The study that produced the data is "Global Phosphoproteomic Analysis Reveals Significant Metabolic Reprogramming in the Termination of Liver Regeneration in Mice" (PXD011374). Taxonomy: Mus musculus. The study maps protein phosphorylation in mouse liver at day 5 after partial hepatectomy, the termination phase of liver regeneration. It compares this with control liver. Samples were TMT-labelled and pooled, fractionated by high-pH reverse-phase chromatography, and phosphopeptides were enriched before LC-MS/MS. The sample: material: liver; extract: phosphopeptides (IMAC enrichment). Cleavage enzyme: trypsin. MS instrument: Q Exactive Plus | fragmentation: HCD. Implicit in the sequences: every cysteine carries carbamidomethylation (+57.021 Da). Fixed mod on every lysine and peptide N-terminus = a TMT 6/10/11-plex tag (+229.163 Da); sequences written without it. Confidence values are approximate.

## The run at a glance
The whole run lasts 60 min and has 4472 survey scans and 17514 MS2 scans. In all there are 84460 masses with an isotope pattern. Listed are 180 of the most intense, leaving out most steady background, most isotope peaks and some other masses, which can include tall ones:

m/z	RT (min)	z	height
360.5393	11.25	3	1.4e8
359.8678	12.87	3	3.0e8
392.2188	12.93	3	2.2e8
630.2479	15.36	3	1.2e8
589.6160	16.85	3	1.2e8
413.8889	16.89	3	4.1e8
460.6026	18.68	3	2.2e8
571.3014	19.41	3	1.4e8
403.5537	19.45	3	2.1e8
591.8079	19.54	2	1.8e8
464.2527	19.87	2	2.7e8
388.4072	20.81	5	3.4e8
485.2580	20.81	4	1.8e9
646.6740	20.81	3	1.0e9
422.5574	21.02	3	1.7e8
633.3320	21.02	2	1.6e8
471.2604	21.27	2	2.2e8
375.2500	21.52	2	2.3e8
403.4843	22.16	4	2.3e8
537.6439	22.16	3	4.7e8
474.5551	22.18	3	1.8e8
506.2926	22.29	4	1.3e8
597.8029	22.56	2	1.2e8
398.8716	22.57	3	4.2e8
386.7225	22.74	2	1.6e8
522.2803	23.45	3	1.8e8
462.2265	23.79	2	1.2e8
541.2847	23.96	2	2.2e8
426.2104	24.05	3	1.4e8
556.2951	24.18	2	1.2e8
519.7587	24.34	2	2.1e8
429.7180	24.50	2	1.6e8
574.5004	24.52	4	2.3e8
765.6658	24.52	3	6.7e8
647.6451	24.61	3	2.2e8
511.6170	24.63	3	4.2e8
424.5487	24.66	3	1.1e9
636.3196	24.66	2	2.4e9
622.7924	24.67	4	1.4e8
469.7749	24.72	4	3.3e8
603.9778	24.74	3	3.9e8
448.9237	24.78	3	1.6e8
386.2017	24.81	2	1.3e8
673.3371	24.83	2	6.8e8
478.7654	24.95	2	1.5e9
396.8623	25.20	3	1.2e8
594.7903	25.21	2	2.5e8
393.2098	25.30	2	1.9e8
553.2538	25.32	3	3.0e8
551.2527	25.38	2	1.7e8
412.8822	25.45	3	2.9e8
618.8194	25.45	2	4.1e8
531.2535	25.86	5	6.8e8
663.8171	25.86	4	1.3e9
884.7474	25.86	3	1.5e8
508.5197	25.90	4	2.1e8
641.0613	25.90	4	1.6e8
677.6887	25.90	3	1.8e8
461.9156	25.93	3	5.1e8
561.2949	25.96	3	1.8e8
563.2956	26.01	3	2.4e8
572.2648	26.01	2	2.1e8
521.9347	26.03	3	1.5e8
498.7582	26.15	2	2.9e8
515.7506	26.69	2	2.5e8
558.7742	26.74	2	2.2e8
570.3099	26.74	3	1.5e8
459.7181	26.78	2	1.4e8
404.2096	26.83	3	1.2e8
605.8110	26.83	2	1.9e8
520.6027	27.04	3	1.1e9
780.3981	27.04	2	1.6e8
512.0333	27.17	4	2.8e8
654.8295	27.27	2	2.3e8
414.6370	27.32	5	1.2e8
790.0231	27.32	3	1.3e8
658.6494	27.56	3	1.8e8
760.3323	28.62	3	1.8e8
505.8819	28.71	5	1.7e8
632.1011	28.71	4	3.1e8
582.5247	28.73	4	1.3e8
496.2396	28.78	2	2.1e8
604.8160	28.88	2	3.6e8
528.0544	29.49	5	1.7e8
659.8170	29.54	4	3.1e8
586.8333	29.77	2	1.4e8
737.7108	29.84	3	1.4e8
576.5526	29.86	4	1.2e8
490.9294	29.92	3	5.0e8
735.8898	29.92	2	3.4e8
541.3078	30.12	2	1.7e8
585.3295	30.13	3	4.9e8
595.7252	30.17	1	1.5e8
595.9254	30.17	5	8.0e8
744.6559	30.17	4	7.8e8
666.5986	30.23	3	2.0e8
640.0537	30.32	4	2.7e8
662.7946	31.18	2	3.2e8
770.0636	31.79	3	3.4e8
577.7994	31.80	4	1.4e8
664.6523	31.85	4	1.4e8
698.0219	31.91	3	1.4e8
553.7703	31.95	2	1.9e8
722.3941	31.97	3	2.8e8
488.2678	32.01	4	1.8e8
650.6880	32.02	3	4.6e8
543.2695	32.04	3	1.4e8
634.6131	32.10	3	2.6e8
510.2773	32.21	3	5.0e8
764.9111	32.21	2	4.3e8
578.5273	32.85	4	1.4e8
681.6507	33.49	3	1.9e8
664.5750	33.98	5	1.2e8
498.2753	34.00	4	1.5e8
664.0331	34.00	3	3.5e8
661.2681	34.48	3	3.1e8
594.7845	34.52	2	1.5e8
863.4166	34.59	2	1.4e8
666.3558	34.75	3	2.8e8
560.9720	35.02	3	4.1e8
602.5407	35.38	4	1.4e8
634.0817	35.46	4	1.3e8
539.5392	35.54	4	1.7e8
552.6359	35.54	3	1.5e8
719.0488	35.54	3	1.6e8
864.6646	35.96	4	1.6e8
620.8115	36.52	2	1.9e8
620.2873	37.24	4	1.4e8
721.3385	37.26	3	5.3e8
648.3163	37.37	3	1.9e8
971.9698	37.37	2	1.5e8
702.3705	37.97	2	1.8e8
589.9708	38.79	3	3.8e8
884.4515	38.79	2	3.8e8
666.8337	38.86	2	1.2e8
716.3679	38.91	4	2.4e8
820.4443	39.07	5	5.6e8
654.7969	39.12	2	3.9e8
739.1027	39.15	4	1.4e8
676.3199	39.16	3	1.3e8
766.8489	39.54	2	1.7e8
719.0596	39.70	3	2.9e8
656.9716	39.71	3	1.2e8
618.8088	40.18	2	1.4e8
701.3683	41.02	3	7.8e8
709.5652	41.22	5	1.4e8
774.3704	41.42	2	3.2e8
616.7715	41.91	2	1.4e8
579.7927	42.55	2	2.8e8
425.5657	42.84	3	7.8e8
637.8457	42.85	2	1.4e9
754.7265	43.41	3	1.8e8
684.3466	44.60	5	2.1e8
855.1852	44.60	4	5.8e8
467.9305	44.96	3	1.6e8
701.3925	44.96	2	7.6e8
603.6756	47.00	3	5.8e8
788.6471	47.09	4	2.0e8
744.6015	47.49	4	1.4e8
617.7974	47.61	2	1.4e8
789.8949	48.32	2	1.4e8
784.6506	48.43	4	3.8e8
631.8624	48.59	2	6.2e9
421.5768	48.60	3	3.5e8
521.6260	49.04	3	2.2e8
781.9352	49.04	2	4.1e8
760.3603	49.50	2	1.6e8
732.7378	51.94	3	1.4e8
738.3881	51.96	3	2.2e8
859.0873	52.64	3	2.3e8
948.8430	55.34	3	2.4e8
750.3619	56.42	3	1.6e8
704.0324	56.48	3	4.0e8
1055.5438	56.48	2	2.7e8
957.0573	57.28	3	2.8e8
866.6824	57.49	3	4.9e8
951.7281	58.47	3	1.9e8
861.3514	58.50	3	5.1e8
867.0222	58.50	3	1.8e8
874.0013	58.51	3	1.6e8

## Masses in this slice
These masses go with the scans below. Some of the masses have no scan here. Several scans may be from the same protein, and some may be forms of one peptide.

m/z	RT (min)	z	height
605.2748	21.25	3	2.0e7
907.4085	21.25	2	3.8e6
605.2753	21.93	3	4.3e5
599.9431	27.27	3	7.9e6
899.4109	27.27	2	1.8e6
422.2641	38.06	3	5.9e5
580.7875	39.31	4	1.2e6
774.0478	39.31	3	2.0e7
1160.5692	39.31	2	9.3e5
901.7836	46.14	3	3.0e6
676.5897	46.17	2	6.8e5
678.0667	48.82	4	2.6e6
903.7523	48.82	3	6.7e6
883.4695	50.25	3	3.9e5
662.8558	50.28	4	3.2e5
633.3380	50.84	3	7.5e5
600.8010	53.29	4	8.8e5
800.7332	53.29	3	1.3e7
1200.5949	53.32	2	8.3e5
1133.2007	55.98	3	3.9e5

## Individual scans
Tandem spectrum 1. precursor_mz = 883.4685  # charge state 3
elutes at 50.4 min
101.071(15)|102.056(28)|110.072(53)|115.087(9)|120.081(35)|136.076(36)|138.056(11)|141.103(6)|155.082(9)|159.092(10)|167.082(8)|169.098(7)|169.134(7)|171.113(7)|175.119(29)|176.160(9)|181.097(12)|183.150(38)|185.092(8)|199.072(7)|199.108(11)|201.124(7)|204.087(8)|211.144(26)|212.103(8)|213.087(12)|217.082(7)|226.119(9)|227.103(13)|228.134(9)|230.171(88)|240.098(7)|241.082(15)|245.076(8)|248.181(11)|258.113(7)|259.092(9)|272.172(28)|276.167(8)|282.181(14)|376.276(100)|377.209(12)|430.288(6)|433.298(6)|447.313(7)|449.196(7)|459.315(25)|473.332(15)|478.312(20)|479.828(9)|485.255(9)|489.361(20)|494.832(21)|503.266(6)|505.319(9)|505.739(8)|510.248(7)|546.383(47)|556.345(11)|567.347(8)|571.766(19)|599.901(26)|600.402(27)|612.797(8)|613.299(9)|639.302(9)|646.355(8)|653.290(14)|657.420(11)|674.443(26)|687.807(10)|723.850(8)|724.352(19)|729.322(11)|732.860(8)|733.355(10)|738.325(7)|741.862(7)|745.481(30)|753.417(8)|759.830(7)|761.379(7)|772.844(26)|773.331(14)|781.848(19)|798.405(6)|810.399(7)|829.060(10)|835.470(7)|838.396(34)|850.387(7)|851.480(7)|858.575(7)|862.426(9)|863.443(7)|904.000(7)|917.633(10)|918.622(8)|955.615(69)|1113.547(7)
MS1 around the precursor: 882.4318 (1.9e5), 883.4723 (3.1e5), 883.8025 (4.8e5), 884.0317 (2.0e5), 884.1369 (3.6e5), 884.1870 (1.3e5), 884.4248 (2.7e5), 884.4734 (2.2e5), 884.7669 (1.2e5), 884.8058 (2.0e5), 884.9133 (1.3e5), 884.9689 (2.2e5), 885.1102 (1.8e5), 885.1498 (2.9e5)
Assignment: RSTCT(ph)INYSTSLPLAQGIK
Conf.: low, 45%
Competing matches: RS(ph)TCTINYSTSLPLAQGIK - very low, 20%; RST(ph)CTINYSTSLPLAQGIK - very low, 15%; RSTCTINYS(ph)TSLPLAQGIK - very low, 5%
Assignments, taking the likeliest candidate: 376.276 y1, 230.171 tag ion, 955.615 y7, 546.383 y3, 136.076 imm(Y), 838.396 b12-H2O++, 745.481 y5, 674.443 y4, 478.312 y7++, 489.361 y2, 781.848 b11-H2O++, 571.766 b7++, 101.071 imm(Q), 282.181 PLA internal, 657.420 y4-NH3, 556.345 b3-H2O, 687.807 b9-H2O++, 505.739 b6-H2O++, 449.196 b5-H2O++, 741.862 b11-H3PO4++, 738.325 b10-H2O++, 798.405 b12-H3PO4++

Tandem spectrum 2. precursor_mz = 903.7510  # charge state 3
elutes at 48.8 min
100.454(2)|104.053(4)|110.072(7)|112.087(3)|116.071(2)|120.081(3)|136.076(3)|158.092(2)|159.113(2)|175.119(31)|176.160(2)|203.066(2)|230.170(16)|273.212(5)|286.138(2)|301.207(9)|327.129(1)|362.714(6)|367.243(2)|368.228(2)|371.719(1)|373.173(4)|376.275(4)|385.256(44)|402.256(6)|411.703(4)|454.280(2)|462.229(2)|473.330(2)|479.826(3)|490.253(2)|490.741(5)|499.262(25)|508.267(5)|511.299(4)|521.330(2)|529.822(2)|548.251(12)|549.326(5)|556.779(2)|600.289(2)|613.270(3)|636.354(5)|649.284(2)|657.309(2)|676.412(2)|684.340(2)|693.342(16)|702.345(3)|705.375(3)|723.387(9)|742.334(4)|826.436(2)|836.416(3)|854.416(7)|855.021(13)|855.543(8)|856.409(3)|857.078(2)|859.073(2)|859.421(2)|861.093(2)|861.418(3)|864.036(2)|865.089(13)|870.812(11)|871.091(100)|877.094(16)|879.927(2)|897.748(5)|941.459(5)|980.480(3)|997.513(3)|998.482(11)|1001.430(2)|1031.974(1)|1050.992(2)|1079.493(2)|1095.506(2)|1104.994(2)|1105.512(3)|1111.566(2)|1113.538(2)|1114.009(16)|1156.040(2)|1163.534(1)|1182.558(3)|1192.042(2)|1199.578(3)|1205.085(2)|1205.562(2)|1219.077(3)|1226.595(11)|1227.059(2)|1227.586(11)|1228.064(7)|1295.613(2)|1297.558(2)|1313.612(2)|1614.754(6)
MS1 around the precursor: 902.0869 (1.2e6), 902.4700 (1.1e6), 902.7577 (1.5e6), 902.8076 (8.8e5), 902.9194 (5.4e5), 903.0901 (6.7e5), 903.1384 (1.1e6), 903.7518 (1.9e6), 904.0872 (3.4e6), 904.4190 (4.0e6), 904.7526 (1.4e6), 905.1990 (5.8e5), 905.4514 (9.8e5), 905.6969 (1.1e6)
Assignment: ATFSSMSGLDSVSDSGEGRGS(ph)PLR
Conf.: very high, 99%
Assignments: 871.091 precursor-H3PO4+++, 385.256 y3, 175.119 y1, 499.262 y10-H3PO4++, 230.170 tag ion, 1114.009 b21-H3PO4++, 693.342 y14-H3PO4++, 548.251 y10++, 998.482 b8, 1226.595 b10, 723.387 b5, 301.207 b1, 1614.754 b14, 402.256 b2, 362.714 y7-H3PO4++, 897.748 precursor-H2O+++, 941.459 b7, 636.354 b4, 273.212 a1, 549.326 b3, 742.334 y14++, 411.703 y7++, 104.053 imm(M), 373.173 SGLD internal, 511.299 y5-H3PO4, 980.480 b8-H2O, 112.087 imm(R-NH3), 997.513 y10-H3PO4, 1219.077 b23-H3PO4++, 836.416 b6-H2O, 1105.512 y22-H3PO4++, 705.375 b5-H2O, 120.081 imm(F), 1199.578 y12-H3PO4, 1111.566 b9, 1313.612 b11, 1095.506 y10, 1050.992 b19++, 1156.040 y23-H3PO4++, 1295.613 b11-H2O, 1297.558 y12, 649.284 y12++, 1079.493 b20++, 368.228 y3-NH3, 158.092 y1-NH3, 367.243 y3-H2O, 600.289 y12-H3PO4++, 203.066 DS internal, 286.138 GLD internal, 521.330 a3, 556.779 y11-H3PO4++, 454.280 y4-H3PO4, 1031.974 y21-H3PO4++

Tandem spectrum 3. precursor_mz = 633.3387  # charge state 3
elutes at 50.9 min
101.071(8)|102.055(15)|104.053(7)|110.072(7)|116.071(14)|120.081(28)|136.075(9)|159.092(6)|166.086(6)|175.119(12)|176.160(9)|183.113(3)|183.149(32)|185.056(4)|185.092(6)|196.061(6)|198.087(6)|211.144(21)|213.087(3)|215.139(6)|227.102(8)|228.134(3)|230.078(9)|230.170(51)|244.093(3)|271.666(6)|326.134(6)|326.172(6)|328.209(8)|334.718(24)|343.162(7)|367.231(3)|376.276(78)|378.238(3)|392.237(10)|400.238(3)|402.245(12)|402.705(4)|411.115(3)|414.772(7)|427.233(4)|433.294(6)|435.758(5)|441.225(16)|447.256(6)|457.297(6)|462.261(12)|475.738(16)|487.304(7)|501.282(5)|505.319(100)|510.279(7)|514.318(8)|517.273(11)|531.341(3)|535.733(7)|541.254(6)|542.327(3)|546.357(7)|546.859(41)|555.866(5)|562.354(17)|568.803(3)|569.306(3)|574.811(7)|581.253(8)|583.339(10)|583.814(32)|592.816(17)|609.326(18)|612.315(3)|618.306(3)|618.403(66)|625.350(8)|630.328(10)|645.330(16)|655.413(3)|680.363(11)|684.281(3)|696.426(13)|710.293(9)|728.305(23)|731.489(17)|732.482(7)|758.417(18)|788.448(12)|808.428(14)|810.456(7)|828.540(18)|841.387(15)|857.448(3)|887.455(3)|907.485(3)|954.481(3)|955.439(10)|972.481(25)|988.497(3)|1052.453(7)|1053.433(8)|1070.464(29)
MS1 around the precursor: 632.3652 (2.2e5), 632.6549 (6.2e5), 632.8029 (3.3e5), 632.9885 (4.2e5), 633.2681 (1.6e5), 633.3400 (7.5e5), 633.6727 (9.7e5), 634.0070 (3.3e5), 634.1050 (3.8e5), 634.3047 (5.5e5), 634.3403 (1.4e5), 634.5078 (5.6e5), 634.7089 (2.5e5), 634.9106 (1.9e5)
Assignment: S(ph)TTELNDPLIEK
Conf.: low, 55%
Competing matches: ST(ph)TELNDPLIEK - low, 40%
Assignments, taking the likeliest candidate: 505.319 y2, 376.276 y1, 618.403 y3, 230.170 tag ion, 1070.464 b7, 972.481 b7-H3PO4, 728.305 b4, 828.540 y5, 731.489 y4, 102.055 imm(E), 841.387 b5, 955.439 b6, 630.328 b4-H3PO4, 710.293 b4-H2O, 581.253 b3-H2O, 1053.433 b7-NH3, 414.772 y5++, 487.304 y2-H2O, 1052.453 b7-H2O, 343.162 LND internal, 326.172 DPL internal, 501.282 b3-H3PO4, 400.238 b2-H3PO4, 857.448 b6-H3PO4

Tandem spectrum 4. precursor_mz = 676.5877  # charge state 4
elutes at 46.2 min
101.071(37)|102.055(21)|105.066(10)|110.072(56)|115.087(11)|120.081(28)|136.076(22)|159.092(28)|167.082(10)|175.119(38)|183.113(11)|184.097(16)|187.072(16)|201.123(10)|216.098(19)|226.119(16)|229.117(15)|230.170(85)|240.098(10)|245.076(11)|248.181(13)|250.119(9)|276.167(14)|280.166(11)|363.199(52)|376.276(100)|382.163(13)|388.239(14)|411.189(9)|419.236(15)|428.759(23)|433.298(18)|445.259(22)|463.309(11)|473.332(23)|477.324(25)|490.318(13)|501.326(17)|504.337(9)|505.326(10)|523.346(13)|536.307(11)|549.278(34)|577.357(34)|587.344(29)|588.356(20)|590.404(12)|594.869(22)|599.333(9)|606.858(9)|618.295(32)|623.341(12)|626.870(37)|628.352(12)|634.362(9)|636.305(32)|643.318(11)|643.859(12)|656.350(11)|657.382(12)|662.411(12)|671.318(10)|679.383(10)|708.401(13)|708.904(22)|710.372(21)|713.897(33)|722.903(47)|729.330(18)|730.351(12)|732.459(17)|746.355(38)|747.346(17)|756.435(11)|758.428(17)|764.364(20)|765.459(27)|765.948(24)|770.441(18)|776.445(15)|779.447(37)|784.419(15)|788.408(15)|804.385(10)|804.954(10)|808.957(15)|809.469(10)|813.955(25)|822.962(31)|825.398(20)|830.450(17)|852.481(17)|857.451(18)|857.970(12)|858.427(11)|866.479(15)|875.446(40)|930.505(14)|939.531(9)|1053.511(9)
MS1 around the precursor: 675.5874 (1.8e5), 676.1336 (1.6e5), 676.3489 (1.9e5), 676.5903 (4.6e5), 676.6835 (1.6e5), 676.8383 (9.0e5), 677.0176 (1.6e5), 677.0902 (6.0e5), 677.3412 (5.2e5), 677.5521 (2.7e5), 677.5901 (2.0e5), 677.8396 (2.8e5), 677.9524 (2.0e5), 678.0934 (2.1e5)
Assignment: ASLSSTLQRPSSLSSQQS(ph)WSTR
Conf.: moderate, 65%
Competing matches: ASLSSTLQRPSSLSS(ph)QQSWSTR - very low, 20%; ASLSSTLQRPSSLS(ph)SQQSWSTR - very low, 10%
Assignments, taking the likeliest candidate: 230.170 tag ion, 363.199 y3, 722.903 b12++, 746.355 y6-H3PO4, 175.119 y1, 779.447 b13++, 101.071 imm(Q), 626.870 b10-H2O++, 549.278 y4, 713.897 b12-H2O++, 618.295 y5-H3PO4, 822.962 b14++, 587.344 b9++, 159.092 imm(W), 813.955 b14-H2O++, 473.332 a3, 588.356 b4, 770.441 b13-H2O++, 501.326 b3, 758.428 b6-H2O, 866.479 b15++, 930.505 b16++, 388.239 b2, 276.167 y2, 857.970 b15-NH3++, 657.382 b5-H2O, 679.383 b11++

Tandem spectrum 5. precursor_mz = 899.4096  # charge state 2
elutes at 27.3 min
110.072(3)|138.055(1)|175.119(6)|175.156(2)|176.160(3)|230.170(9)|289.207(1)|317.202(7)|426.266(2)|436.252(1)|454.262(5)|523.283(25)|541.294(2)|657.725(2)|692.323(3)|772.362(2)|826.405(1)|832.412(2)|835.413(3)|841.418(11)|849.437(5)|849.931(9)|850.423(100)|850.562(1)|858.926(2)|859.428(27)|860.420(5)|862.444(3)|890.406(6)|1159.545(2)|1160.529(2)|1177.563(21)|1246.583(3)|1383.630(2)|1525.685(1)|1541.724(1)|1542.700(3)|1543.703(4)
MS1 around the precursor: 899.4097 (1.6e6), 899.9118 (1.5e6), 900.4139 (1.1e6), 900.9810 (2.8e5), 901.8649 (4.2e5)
Assignment: SHS(ph)PSMSQSGSQLR
Conf.: high, 90%
Assignments: 850.423 precursor-H3PO4++, 523.283 b3-H3PO4, 1177.563 y11, 230.170 tag ion, 317.202 b1, 890.406 precursor-H2O++, 175.119 y1, 454.262 b2, 1246.583 y12-H3PO4, 692.323 y13-H3PO4++, 862.444 y8, 110.072 imm(H), 1160.529 y11-NH3, 1159.545 y11-H2O, 426.266 a2, 289.207 a1, 436.252 b2-H2O

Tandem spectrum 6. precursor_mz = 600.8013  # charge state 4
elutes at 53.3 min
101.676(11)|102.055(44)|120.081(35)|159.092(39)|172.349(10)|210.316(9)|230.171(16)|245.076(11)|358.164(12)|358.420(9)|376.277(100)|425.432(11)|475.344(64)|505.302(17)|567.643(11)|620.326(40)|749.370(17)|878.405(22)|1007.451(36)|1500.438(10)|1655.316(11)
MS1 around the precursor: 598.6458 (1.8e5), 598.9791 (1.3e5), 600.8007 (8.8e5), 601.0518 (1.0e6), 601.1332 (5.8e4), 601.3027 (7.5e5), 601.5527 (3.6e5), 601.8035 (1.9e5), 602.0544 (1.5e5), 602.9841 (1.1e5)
Assignment: FQDEEEVFEWNNEVK
Conf.: very high, 99%
Assignments: 376.277 y1, 475.344 y2, 102.055 imm(E), 620.326 b3, 159.092 imm(W), 1007.451 b6, 120.081 imm(F), 878.405 b5, 505.302 b2, 749.370 b4, 230.171 tag ion, 358.164 EEV internal, 245.076 DE internal

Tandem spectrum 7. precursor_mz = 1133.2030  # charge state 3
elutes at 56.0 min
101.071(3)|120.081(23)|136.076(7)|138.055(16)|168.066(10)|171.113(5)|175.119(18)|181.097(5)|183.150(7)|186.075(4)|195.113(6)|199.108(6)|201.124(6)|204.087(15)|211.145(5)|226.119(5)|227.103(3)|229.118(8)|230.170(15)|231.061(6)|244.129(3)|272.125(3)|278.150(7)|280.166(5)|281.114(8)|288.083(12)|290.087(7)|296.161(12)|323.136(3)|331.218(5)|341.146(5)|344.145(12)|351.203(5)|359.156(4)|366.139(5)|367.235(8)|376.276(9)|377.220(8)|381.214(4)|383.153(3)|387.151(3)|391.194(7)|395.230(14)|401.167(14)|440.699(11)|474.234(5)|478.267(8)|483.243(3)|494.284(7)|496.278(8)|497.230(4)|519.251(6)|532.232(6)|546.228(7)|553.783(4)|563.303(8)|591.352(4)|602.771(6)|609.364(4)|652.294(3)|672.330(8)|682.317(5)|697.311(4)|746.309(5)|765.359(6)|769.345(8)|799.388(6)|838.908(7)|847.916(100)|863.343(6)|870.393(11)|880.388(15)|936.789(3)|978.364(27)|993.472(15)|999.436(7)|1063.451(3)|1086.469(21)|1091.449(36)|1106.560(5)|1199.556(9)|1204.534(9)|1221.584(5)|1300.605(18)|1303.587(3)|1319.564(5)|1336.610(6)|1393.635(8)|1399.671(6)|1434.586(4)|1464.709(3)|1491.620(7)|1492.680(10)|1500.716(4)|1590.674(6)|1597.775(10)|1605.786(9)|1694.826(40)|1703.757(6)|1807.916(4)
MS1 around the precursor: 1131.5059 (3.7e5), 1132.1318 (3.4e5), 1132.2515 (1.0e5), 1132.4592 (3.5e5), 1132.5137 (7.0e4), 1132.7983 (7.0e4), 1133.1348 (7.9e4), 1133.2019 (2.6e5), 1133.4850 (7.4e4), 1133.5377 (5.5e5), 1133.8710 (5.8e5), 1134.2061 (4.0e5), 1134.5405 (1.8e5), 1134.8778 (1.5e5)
Assignment: TYS(ph)SDDILDDGVLPPTVTLSETSYQSER
Conf.: moderate, 80%
Competing matches: TYSS(ph)DDILDDGVLPPTVTLSETSYQSER - very low, 20%
Assignments, taking the likeliest candidate: 847.916 y15++, 1694.826 y15, 1091.449 b7, 978.364 b6, 1086.469 y9, 1300.605 y11, 175.119 y1, 993.472 b7-H3PO4, 230.170 tag ion, 880.388 b6-H3PO4, 401.167 LDDG internal, 395.230 PPTV internal, 344.145 DDI internal, 296.161 PPT internal, 288.083 DDG internal, 870.393 y7, 1597.775 y14, 1605.786 b13-H3PO4, 1204.534 b8, 1199.556 y10, 563.303 b3-H3PO4, 1393.635 b11-H3PO4, 229.118 DI internal, 496.278 PPTVT internal, 769.345 y6, 367.235 GVLP internal, 391.194 y3, 838.908 y15-H2O++, 494.284 b2, 999.436 y8, 278.150 PPT-H2O internal, 136.076 imm(Y), 183.150 LP-CO internal, 1491.620 b11, 199.108 PT internal, 1703.757 b13, 863.343 b5, 195.113 PP internal, 231.061 DD internal, 519.251 y4, 765.359 b5-H3PO4, 1399.671 y12, 201.124 TV internal, 1590.674 b12, 1336.610 b10-H3PO4, 799.388 y14++, 1221.584 b9-H3PO4, 181.097 PT-H2O internal, 1106.560 b8-H3PO4, 1319.564 b9, 211.145 LP internal, 682.317 y5, 171.113 PT-CO internal, 331.218 b1, 1500.716 y13, 609.364 PPTVTL internal, 1434.586 b10, 1807.916 y16, 272.125 DGV internal, 1063.451 a7, 387.151 DDGV internal, 101.071 imm(Q)

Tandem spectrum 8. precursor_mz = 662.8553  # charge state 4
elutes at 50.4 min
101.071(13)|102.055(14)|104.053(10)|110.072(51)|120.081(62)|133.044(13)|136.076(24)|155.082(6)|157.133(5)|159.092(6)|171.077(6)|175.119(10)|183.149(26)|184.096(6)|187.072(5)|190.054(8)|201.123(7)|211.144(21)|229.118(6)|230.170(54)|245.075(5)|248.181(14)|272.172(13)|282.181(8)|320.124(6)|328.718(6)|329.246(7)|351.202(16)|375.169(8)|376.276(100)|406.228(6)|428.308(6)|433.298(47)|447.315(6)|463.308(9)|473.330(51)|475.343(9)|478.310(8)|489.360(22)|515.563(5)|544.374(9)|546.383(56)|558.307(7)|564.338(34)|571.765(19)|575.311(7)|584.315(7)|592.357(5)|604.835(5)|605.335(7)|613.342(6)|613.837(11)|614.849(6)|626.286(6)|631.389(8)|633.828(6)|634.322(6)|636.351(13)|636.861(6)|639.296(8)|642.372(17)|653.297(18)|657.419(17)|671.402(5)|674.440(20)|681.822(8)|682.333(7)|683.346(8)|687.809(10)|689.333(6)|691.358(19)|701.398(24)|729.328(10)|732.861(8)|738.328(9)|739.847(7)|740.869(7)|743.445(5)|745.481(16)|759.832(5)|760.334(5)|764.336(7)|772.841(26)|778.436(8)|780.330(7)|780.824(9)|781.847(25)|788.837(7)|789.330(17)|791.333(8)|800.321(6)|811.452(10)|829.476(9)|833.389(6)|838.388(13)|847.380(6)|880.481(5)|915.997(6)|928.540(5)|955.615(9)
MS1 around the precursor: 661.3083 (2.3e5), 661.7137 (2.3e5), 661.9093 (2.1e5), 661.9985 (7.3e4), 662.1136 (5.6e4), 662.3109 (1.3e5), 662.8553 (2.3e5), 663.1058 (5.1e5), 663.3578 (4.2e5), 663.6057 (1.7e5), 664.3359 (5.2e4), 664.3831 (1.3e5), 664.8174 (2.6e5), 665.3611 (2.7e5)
Assignment: RSTCT(ph)INYSTSLPLAQGIK
Conf.: low, 40%
Competing matches: RSTCTINY(ph)STSLPLAQGIK - very low, 20%; RS(ph)TCTINYSTSLPLAQGIK - very low, 10%; RST(ph)CTINYSTSLPLAQGIK - very low, 10%
Assignments, taking the likeliest candidate: 376.276 y1, 546.383 y3, 230.170 tag ion, 781.847 b11-H2O++, 136.076 imm(Y), 489.360 y2, 674.440 y4, 571.765 b7++, 653.297 b8++, 657.419 y4-NH3, 745.481 y5, 838.388 b12-H2O++, 101.071 imm(Q), 133.044 imm(C(cam)), 687.809 b9-H2O++, 955.615 y7, 738.328 b10-H2O++, 478.310 y7++, 282.181 PLA internal

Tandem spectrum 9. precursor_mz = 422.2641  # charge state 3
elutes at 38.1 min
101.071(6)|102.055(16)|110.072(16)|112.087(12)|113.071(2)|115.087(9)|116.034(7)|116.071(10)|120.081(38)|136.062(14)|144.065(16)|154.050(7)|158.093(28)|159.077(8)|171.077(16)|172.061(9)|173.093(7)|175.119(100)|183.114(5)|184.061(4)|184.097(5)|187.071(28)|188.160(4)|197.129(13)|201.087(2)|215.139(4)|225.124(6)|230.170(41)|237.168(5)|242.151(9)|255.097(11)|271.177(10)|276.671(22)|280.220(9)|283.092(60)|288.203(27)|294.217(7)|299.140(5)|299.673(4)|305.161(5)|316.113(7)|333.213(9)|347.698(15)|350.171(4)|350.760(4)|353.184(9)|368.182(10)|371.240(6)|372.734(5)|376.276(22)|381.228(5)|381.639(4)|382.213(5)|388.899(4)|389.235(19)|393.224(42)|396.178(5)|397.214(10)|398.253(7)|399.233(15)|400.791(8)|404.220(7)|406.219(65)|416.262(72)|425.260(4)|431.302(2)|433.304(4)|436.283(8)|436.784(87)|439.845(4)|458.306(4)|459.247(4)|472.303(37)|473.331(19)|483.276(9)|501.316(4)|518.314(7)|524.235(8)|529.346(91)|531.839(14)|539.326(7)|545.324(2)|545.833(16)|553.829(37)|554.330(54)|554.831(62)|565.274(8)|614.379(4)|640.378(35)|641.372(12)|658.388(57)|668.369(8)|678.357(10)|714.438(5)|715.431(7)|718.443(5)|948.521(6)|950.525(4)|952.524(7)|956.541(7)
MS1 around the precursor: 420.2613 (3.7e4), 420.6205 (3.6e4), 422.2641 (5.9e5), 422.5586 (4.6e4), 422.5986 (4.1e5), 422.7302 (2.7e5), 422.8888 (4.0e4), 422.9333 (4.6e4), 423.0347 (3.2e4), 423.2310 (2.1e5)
Assignment: KIGDAFR
Conf.: high, 95%
Assignments: 175.119 y1, 436.784 b4++, 416.262 precursor-H2O+++, 393.224 y3, 230.170 tag ion, 120.081 imm(F), 472.303 b5++, 158.093 y1-NH3, 545.833 b6++, 112.087 imm(R-NH3), 678.357 y6, 565.274 y5, 294.217 b1++, 305.161 y2-NH3, 350.760 b2++

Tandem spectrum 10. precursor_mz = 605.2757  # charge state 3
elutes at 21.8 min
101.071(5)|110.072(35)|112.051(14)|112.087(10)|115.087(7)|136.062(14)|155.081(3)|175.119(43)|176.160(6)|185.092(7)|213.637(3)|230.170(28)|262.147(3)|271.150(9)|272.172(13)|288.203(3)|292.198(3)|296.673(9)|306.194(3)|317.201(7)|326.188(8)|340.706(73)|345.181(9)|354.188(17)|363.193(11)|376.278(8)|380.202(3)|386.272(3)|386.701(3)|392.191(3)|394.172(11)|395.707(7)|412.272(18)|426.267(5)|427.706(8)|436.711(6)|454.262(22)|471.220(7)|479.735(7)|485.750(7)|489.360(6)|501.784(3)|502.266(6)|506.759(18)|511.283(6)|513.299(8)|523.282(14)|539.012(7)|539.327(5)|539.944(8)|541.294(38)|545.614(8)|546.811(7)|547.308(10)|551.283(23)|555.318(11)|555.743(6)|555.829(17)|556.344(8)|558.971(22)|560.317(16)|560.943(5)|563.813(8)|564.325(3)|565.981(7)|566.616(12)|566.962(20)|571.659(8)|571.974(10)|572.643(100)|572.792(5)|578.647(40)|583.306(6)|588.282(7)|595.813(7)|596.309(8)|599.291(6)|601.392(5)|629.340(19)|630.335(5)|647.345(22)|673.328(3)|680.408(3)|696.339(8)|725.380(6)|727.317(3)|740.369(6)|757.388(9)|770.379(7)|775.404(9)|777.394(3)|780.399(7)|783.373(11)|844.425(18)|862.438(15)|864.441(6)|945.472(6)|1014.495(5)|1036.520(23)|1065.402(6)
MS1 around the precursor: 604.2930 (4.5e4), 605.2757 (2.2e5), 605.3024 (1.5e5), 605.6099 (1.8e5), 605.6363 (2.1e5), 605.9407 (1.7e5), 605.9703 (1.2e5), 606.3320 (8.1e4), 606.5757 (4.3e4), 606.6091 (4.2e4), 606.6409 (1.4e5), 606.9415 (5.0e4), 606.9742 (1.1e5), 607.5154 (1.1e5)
Against scan 5, this peptide measures about 16.00 Da heavier. Recurring here: that scan's b1, b2 and y1.
Assignment: SHSPSM(ox)S(ph)QSGSQLR
Conf.: low, 55%
Competing matches: SHSPS(ph)M(ox)SQSGSQLR - low, 40%
Assignments, taking the likeliest candidate: 175.119 y1, 541.294 b3, 110.072 imm(H), 230.170 tag ion, 454.262 b2, 647.345 y6, 629.340 y6-H2O, 844.425 y8-H3PO4, 354.188 b5-H2O++, 560.317 y5, 523.282 b3-H2O, 363.193 b5++, 112.087 imm(R-NH3), 271.150 b3++, 775.404 y7, 513.299 a3, 427.706 b6-H2O++, 471.220 b7-H3PO4++, 317.201 b1, 588.282 y11-H3PO4++, 725.380 b5, 436.711 b6++, 101.071 imm(Q), 426.267 a2, 288.203 y2, 262.147 b3-H2O++

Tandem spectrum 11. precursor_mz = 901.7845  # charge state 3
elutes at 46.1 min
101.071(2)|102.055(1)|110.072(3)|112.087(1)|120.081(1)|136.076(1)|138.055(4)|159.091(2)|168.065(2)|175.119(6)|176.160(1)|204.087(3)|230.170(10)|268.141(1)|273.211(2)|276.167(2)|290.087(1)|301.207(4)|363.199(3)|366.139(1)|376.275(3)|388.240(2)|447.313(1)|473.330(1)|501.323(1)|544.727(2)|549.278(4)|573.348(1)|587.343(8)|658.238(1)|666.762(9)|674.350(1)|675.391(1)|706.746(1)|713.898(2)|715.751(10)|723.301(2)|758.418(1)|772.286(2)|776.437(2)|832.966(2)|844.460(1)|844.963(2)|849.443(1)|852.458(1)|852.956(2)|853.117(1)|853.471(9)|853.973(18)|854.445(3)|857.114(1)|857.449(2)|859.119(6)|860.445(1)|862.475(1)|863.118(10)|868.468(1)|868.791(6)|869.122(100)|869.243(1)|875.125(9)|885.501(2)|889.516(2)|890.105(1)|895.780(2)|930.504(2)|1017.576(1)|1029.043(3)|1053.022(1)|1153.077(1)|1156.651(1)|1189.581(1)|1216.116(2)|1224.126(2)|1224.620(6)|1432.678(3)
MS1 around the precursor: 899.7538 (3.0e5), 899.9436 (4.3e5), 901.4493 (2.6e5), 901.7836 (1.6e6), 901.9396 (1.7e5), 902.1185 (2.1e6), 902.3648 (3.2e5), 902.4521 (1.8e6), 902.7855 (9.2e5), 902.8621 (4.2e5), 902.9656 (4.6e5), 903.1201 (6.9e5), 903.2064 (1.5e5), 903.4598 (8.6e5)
Assignment: ASLSSTLQRPSSLSSQQS(ph)WSTR
Conf.: low, 55%
Competing matches: ASLSSTLQRPSS(ph)LSSQQSWSTR - very low, 20%; ASLSSTLQRPS(ph)SLSSQQSWSTR - very low, 10%; ASLSSTLQRPSSLSS(ph)QQSWSTR - very low, 5%
Assignments, taking the likeliest candidate: 869.122 precursor-H3PO4+++, 230.170 tag ion, 587.343 b9++, 175.119 y1, 549.278 y4, 301.207 b1, 1432.678 y13-H3PO4, 363.199 y3, 1029.043 b18-H3PO4++, 895.780 precursor-H2O+++, 776.437 b6, 388.240 b2, 713.898 b12-H2O++, 276.167 y2, 101.071 imm(Q), 273.211 a1, 889.516 b7, 930.504 b16++, 159.091 imm(W), 1216.116 b21-H3PO4++, 112.087 imm(R-NH3), 1153.077 y21-H3PO4++, 501.323 b3, 473.330 a3, 1017.576 b8, 1156.651 b9-NH3, 758.418 b6-H2O, 675.391 b5, 1053.022 y19-H3PO4++

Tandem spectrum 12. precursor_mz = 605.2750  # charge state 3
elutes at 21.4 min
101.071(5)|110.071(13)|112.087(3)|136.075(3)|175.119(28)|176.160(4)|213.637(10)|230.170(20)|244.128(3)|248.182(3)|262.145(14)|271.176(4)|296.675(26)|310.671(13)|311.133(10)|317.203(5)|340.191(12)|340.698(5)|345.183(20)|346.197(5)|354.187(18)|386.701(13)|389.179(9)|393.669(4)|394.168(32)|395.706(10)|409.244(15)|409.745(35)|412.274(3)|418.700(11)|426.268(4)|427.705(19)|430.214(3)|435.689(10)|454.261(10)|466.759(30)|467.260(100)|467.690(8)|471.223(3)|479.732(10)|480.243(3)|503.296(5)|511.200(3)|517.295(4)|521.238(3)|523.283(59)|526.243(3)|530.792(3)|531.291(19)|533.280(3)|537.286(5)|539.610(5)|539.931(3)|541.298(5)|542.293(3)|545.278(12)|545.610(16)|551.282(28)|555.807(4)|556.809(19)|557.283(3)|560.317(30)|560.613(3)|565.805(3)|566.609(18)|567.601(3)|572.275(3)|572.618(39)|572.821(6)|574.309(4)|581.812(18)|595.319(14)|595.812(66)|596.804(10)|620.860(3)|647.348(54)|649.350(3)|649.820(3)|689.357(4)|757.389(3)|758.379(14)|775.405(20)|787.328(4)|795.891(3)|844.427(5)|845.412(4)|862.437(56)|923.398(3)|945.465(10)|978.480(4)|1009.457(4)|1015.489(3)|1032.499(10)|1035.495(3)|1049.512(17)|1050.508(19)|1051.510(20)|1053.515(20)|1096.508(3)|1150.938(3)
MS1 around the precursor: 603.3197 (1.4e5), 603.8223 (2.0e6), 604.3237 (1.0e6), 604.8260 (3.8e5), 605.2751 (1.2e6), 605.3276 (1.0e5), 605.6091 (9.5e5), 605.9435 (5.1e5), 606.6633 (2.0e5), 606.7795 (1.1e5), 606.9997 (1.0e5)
Relative to scan 5, this peptide measures about 16.00 Da heavier. Recurring here: scan 5's b1, b2, y1 and y8.
Assignment: SHS(ph)PSM(ox)SQSGSQLR
Conf.: very high, 99%
Assignments: 523.283 b3-H3PO4, 862.437 y8, 647.348 y6, 572.618 precursor-H3PO4+++, 394.168 b5-H2O++, 560.317 y5, 175.119 y1, 230.170 tag ion, 775.405 y7, 427.705 b6-H3PO4++, 354.187 b5-H3PO4++, 262.145 b3-H3PO4++, 758.379 y7-NH3, 110.071 imm(H), 310.671 b4-H3PO4++, 454.261 b2, 311.133 b3++, 467.690 b6-H2O++, 503.296 y4, 317.203 b1, 844.427 y8-H2O, 101.071 imm(Q), 845.412 y8-NH3, 271.176 y2-NH3, 426.268 a2, 787.328 b5-H2O, 471.223 b7-H3PO4++, 1096.508 y10, 511.200 b7-H2O++, 112.087 imm(R-NH3), 757.389 y7-H2O

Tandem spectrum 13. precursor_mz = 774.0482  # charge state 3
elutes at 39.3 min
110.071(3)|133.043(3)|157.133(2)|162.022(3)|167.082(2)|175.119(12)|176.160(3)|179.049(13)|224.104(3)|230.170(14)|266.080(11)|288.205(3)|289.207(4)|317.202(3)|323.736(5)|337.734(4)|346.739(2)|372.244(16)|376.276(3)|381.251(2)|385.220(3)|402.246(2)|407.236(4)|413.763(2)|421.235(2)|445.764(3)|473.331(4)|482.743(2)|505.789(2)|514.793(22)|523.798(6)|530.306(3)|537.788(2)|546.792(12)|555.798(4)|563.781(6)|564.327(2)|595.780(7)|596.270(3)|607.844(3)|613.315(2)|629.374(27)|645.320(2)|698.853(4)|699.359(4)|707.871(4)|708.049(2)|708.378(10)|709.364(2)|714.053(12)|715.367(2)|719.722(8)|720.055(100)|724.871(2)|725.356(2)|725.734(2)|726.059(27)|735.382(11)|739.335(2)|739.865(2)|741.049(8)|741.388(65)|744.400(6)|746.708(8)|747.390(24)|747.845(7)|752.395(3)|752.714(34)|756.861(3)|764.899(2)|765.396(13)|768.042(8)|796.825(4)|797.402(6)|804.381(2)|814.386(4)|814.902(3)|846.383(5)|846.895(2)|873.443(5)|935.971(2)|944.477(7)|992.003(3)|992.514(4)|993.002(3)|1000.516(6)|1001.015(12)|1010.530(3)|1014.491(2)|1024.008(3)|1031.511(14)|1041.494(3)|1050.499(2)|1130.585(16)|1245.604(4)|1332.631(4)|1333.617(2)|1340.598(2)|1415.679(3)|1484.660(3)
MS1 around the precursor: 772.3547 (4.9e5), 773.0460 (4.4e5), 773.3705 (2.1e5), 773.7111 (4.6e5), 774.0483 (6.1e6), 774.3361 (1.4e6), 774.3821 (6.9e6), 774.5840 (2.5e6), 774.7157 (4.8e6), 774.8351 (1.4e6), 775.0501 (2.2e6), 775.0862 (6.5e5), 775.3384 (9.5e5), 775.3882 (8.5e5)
Assignment: SKS(ph)M(ox)SDVSAEDVQNLR
Conf.: high, 95%
Assignments: 741.388 precursor-H3PO4+++, 752.714 precursor-CH4SO+++, 629.374 y5, 372.244 b3-H3PO4++, 1130.585 y10, 1031.511 y9, 230.170 tag ion, 546.792 b6-H3PO4++, 175.119 y1, 768.042 precursor-H2O+++, 595.780 b6++, 944.477 y8, 797.402 b11-H3PO4++, 744.400 y6, 873.443 y7, 846.383 b11++, 337.734 b2++, 1245.604 y11, 1332.631 y12, 289.207 a1, 317.202 b1, 530.306 y4, 1415.679 y13-CH4SO, 288.205 y2, 385.220 y3-NH3, 445.764 b4-H3PO4++, 1014.491 y9-NH3, 402.246 y3, 645.320 b7++, 421.235 b3++

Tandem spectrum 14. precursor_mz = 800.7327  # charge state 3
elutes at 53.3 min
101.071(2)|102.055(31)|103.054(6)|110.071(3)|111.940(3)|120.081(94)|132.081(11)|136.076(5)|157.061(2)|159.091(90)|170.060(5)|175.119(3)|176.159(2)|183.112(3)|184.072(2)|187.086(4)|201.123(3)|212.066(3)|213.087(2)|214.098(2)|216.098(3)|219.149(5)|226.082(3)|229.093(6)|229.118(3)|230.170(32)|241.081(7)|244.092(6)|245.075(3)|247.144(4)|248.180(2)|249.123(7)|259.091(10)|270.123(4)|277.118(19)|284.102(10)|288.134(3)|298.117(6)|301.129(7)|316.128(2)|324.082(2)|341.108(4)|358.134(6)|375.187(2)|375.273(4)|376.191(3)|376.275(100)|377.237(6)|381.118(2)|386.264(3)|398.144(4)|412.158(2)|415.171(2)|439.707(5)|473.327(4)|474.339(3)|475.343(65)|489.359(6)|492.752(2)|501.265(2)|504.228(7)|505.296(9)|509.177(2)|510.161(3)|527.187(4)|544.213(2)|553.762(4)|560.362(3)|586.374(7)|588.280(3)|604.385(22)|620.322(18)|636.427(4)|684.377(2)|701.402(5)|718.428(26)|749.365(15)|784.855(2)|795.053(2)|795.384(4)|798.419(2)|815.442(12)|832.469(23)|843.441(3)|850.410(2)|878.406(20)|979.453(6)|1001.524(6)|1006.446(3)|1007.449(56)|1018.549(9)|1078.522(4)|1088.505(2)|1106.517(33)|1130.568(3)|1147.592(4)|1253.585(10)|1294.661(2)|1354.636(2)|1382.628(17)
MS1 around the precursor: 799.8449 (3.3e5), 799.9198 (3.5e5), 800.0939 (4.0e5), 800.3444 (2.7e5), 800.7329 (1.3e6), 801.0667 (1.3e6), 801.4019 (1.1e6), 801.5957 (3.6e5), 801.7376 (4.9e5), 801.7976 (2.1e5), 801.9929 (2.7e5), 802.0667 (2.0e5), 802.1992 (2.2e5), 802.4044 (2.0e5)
Same neutral mass as scan 6, at another charge and at about the same time. Shared peaks include scan 6's b2, b3, b4, b5, b6, y1 and y2.
Assignment: FQDEEEVFEWNNEVK
Conf.: very high, 99%
Assignments: 376.275 y1, 120.081 imm(F), 159.091 imm(W), 475.343 y2, 1007.449 b6, 1106.517 b7, 230.170 tag ion, 102.055 imm(E), 718.428 y4, 832.469 y5, 604.385 y3, 878.406 b5, 277.118 FE internal, 620.322 b3, 1382.628 b9, 749.365 b4, 815.442 y5-NH3, 1253.585 b8, 259.091 EE internal, 1018.549 y6, 505.296 b2, 301.129 WN internal, 586.374 y3-H2O, 241.081 EE-H2O internal, 249.123 FE-CO internal, 298.117 EW-H2O internal, 1001.524 y6-NH3, 229.093 NN internal, 979.453 a6, 244.092 QD internal, 377.237 b1, 358.134 NNE internal, 701.402 y4-NH3, 219.149 VF-CO internal, 247.144 VF internal, 795.384 precursor-NH3+++ M+1, 1078.522 a7, 1147.592 y7, 245.075 DE internal, 1130.568 y7-NH3, 201.123 EV-CO internal, 229.118 EV internal, 288.134 EW-CO internal, 216.098 QD-CO internal, 544.213 EWNN internal, 795.053 precursor-NH3+++, 101.071 imm(Q), 850.410 a5, 1294.661 y8, 316.128 EW internal, 501.265 y6-NH3++, 415.171 WNN internal, 1354.636 a9, 1088.505 b7-H2O

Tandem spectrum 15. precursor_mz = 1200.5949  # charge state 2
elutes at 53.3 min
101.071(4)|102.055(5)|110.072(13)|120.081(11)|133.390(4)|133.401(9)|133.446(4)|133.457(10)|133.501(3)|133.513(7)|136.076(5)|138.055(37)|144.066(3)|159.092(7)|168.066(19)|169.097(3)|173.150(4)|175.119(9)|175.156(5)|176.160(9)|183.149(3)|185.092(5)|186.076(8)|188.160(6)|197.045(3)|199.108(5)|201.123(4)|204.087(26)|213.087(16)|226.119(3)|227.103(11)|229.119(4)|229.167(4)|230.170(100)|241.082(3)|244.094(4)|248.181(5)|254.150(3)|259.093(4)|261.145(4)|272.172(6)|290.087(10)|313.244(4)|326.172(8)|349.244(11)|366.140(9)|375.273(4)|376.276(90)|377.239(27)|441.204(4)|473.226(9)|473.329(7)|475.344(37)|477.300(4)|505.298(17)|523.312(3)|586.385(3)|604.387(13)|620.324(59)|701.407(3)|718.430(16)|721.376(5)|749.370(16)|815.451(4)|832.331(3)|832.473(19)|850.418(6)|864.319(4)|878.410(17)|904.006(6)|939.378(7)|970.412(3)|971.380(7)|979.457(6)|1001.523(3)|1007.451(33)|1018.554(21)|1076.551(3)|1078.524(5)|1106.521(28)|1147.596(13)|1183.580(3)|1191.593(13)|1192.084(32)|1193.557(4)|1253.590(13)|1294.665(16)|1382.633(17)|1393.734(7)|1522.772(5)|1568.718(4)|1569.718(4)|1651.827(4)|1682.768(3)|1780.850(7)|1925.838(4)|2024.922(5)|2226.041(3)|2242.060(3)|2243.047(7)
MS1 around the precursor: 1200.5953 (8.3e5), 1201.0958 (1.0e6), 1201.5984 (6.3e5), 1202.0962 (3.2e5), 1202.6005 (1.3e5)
Same neutral mass as scan 6, at another charge and at about the same time. The peaks in common include scan 6's b2, b3, b4, b5, b6, y1 and y2.
Assignment: FQDEEEVFEWNNEVK
Conf.: very high, 99%
Assignments: 230.170 tag ion, 376.276 y1, 620.324 b3, 475.344 y2, 1007.451 b6, 1192.084 precursor-NH3++, 1106.521 b7, 377.239 b1, 1018.554 y6, 832.473 y5, 1382.633 b9, 878.410 b5, 505.298 b2, 1294.665 y8, 718.430 y4, 749.370 b4, 1191.593 precursor-H2O++, 1147.596 y7, 604.387 y3, 1253.590 b8, 349.244 a1, 120.081 imm(F), 159.092 imm(W), 1780.850 y12, 1393.734 y9, 979.457 a6, 850.418 a5, 2024.922 b14, 102.055 imm(E), 1078.524 a7, 1522.772 y10, 721.376 a4, 1925.838 b13, 229.119 EV internal, 1569.718 b10 M+1, 477.300 a2, 201.123 EV-CO internal, 244.094 QD internal, 1651.827 y11, 1568.718 b10, 259.093 EE internal, 815.451 y5-NH3, 101.071 imm(Q), 1682.768 b11, 701.407 y4-NH3, 241.082 EE-H2O internal, 1001.523 y6-NH3

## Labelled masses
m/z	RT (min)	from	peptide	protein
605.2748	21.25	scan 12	SHS(ph)PSM(ox)SQSGSQLR	Lmo7
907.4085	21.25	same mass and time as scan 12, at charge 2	SHS(ph)PSM(ox)SQSGSQLR	Lmo7
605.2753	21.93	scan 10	SHSPSM(ox)S(ph)QSGSQLR (site uncertain)	Lmo7
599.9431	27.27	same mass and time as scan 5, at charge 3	SHS(ph)PSMSQSGSQLR	Lmo7
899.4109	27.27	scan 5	SHS(ph)PSMSQSGSQLR	Lmo7
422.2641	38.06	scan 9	KIGDAFR	Aldh7a1
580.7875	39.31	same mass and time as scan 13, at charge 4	SKS(ph)M(ox)SDVSAEDVQNLR	Lmo7
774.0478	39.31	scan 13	SKS(ph)M(ox)SDVSAEDVQNLR	Lmo7
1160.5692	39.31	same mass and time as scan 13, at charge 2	SKS(ph)M(ox)SDVSAEDVQNLR	Lmo7
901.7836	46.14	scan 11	ASLSSTLQRPSSLSSQQS(ph)WSTR (site uncertain)	Lmo7
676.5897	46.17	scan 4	ASLSSTLQRPSSLSSQQS(ph)WSTR (site uncertain)	Lmo7
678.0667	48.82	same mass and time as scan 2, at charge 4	ATFSSMSGLDSVSDSGEGRGS(ph)PLR	Lmo7
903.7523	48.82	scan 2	ATFSSMSGLDSVSDSGEGRGS(ph)PLR	Lmo7
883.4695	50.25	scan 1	RSTCT(ph)INYSTSLPLAQGIK (site uncertain)	Aldh7a1
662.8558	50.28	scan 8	RSTCT(ph)INYSTSLPLAQGIK (site uncertain)	Aldh7a1
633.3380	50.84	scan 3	S(ph)TTELNDPLIEK (site uncertain)	Lmo7
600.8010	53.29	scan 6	FQDEEEVFEWNNEVK	Aldh7a1
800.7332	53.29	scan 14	FQDEEEVFEWNNEVK	Aldh7a1
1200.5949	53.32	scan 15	FQDEEEVFEWNNEVK	Aldh7a1
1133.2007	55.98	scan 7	TYS(ph)SDDILDDGVLPPTVTLSETSYQSER (site uncertain)	Lmo7

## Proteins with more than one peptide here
- Scans 1, 6, 8, 9, 14 and 15: 3 peptides of Alpha-aminoadipic semialdehyde dehydrogenase (Aldh7a1, Q9DBF1). These scans cover residues 116-122, 438-452 and 519-537 of its 539 residues.
- Scans 2, 3, 4, 5, 7, 10, 11, 12 and 13: 6 peptides of LIM domain only 7 (Lmo7, A0AAQ4VMW3). These scans cover residues 650-665, 749-776, 860-881, 1000-1023, 1460-1471 and 1621-1634 of its 1713 residues.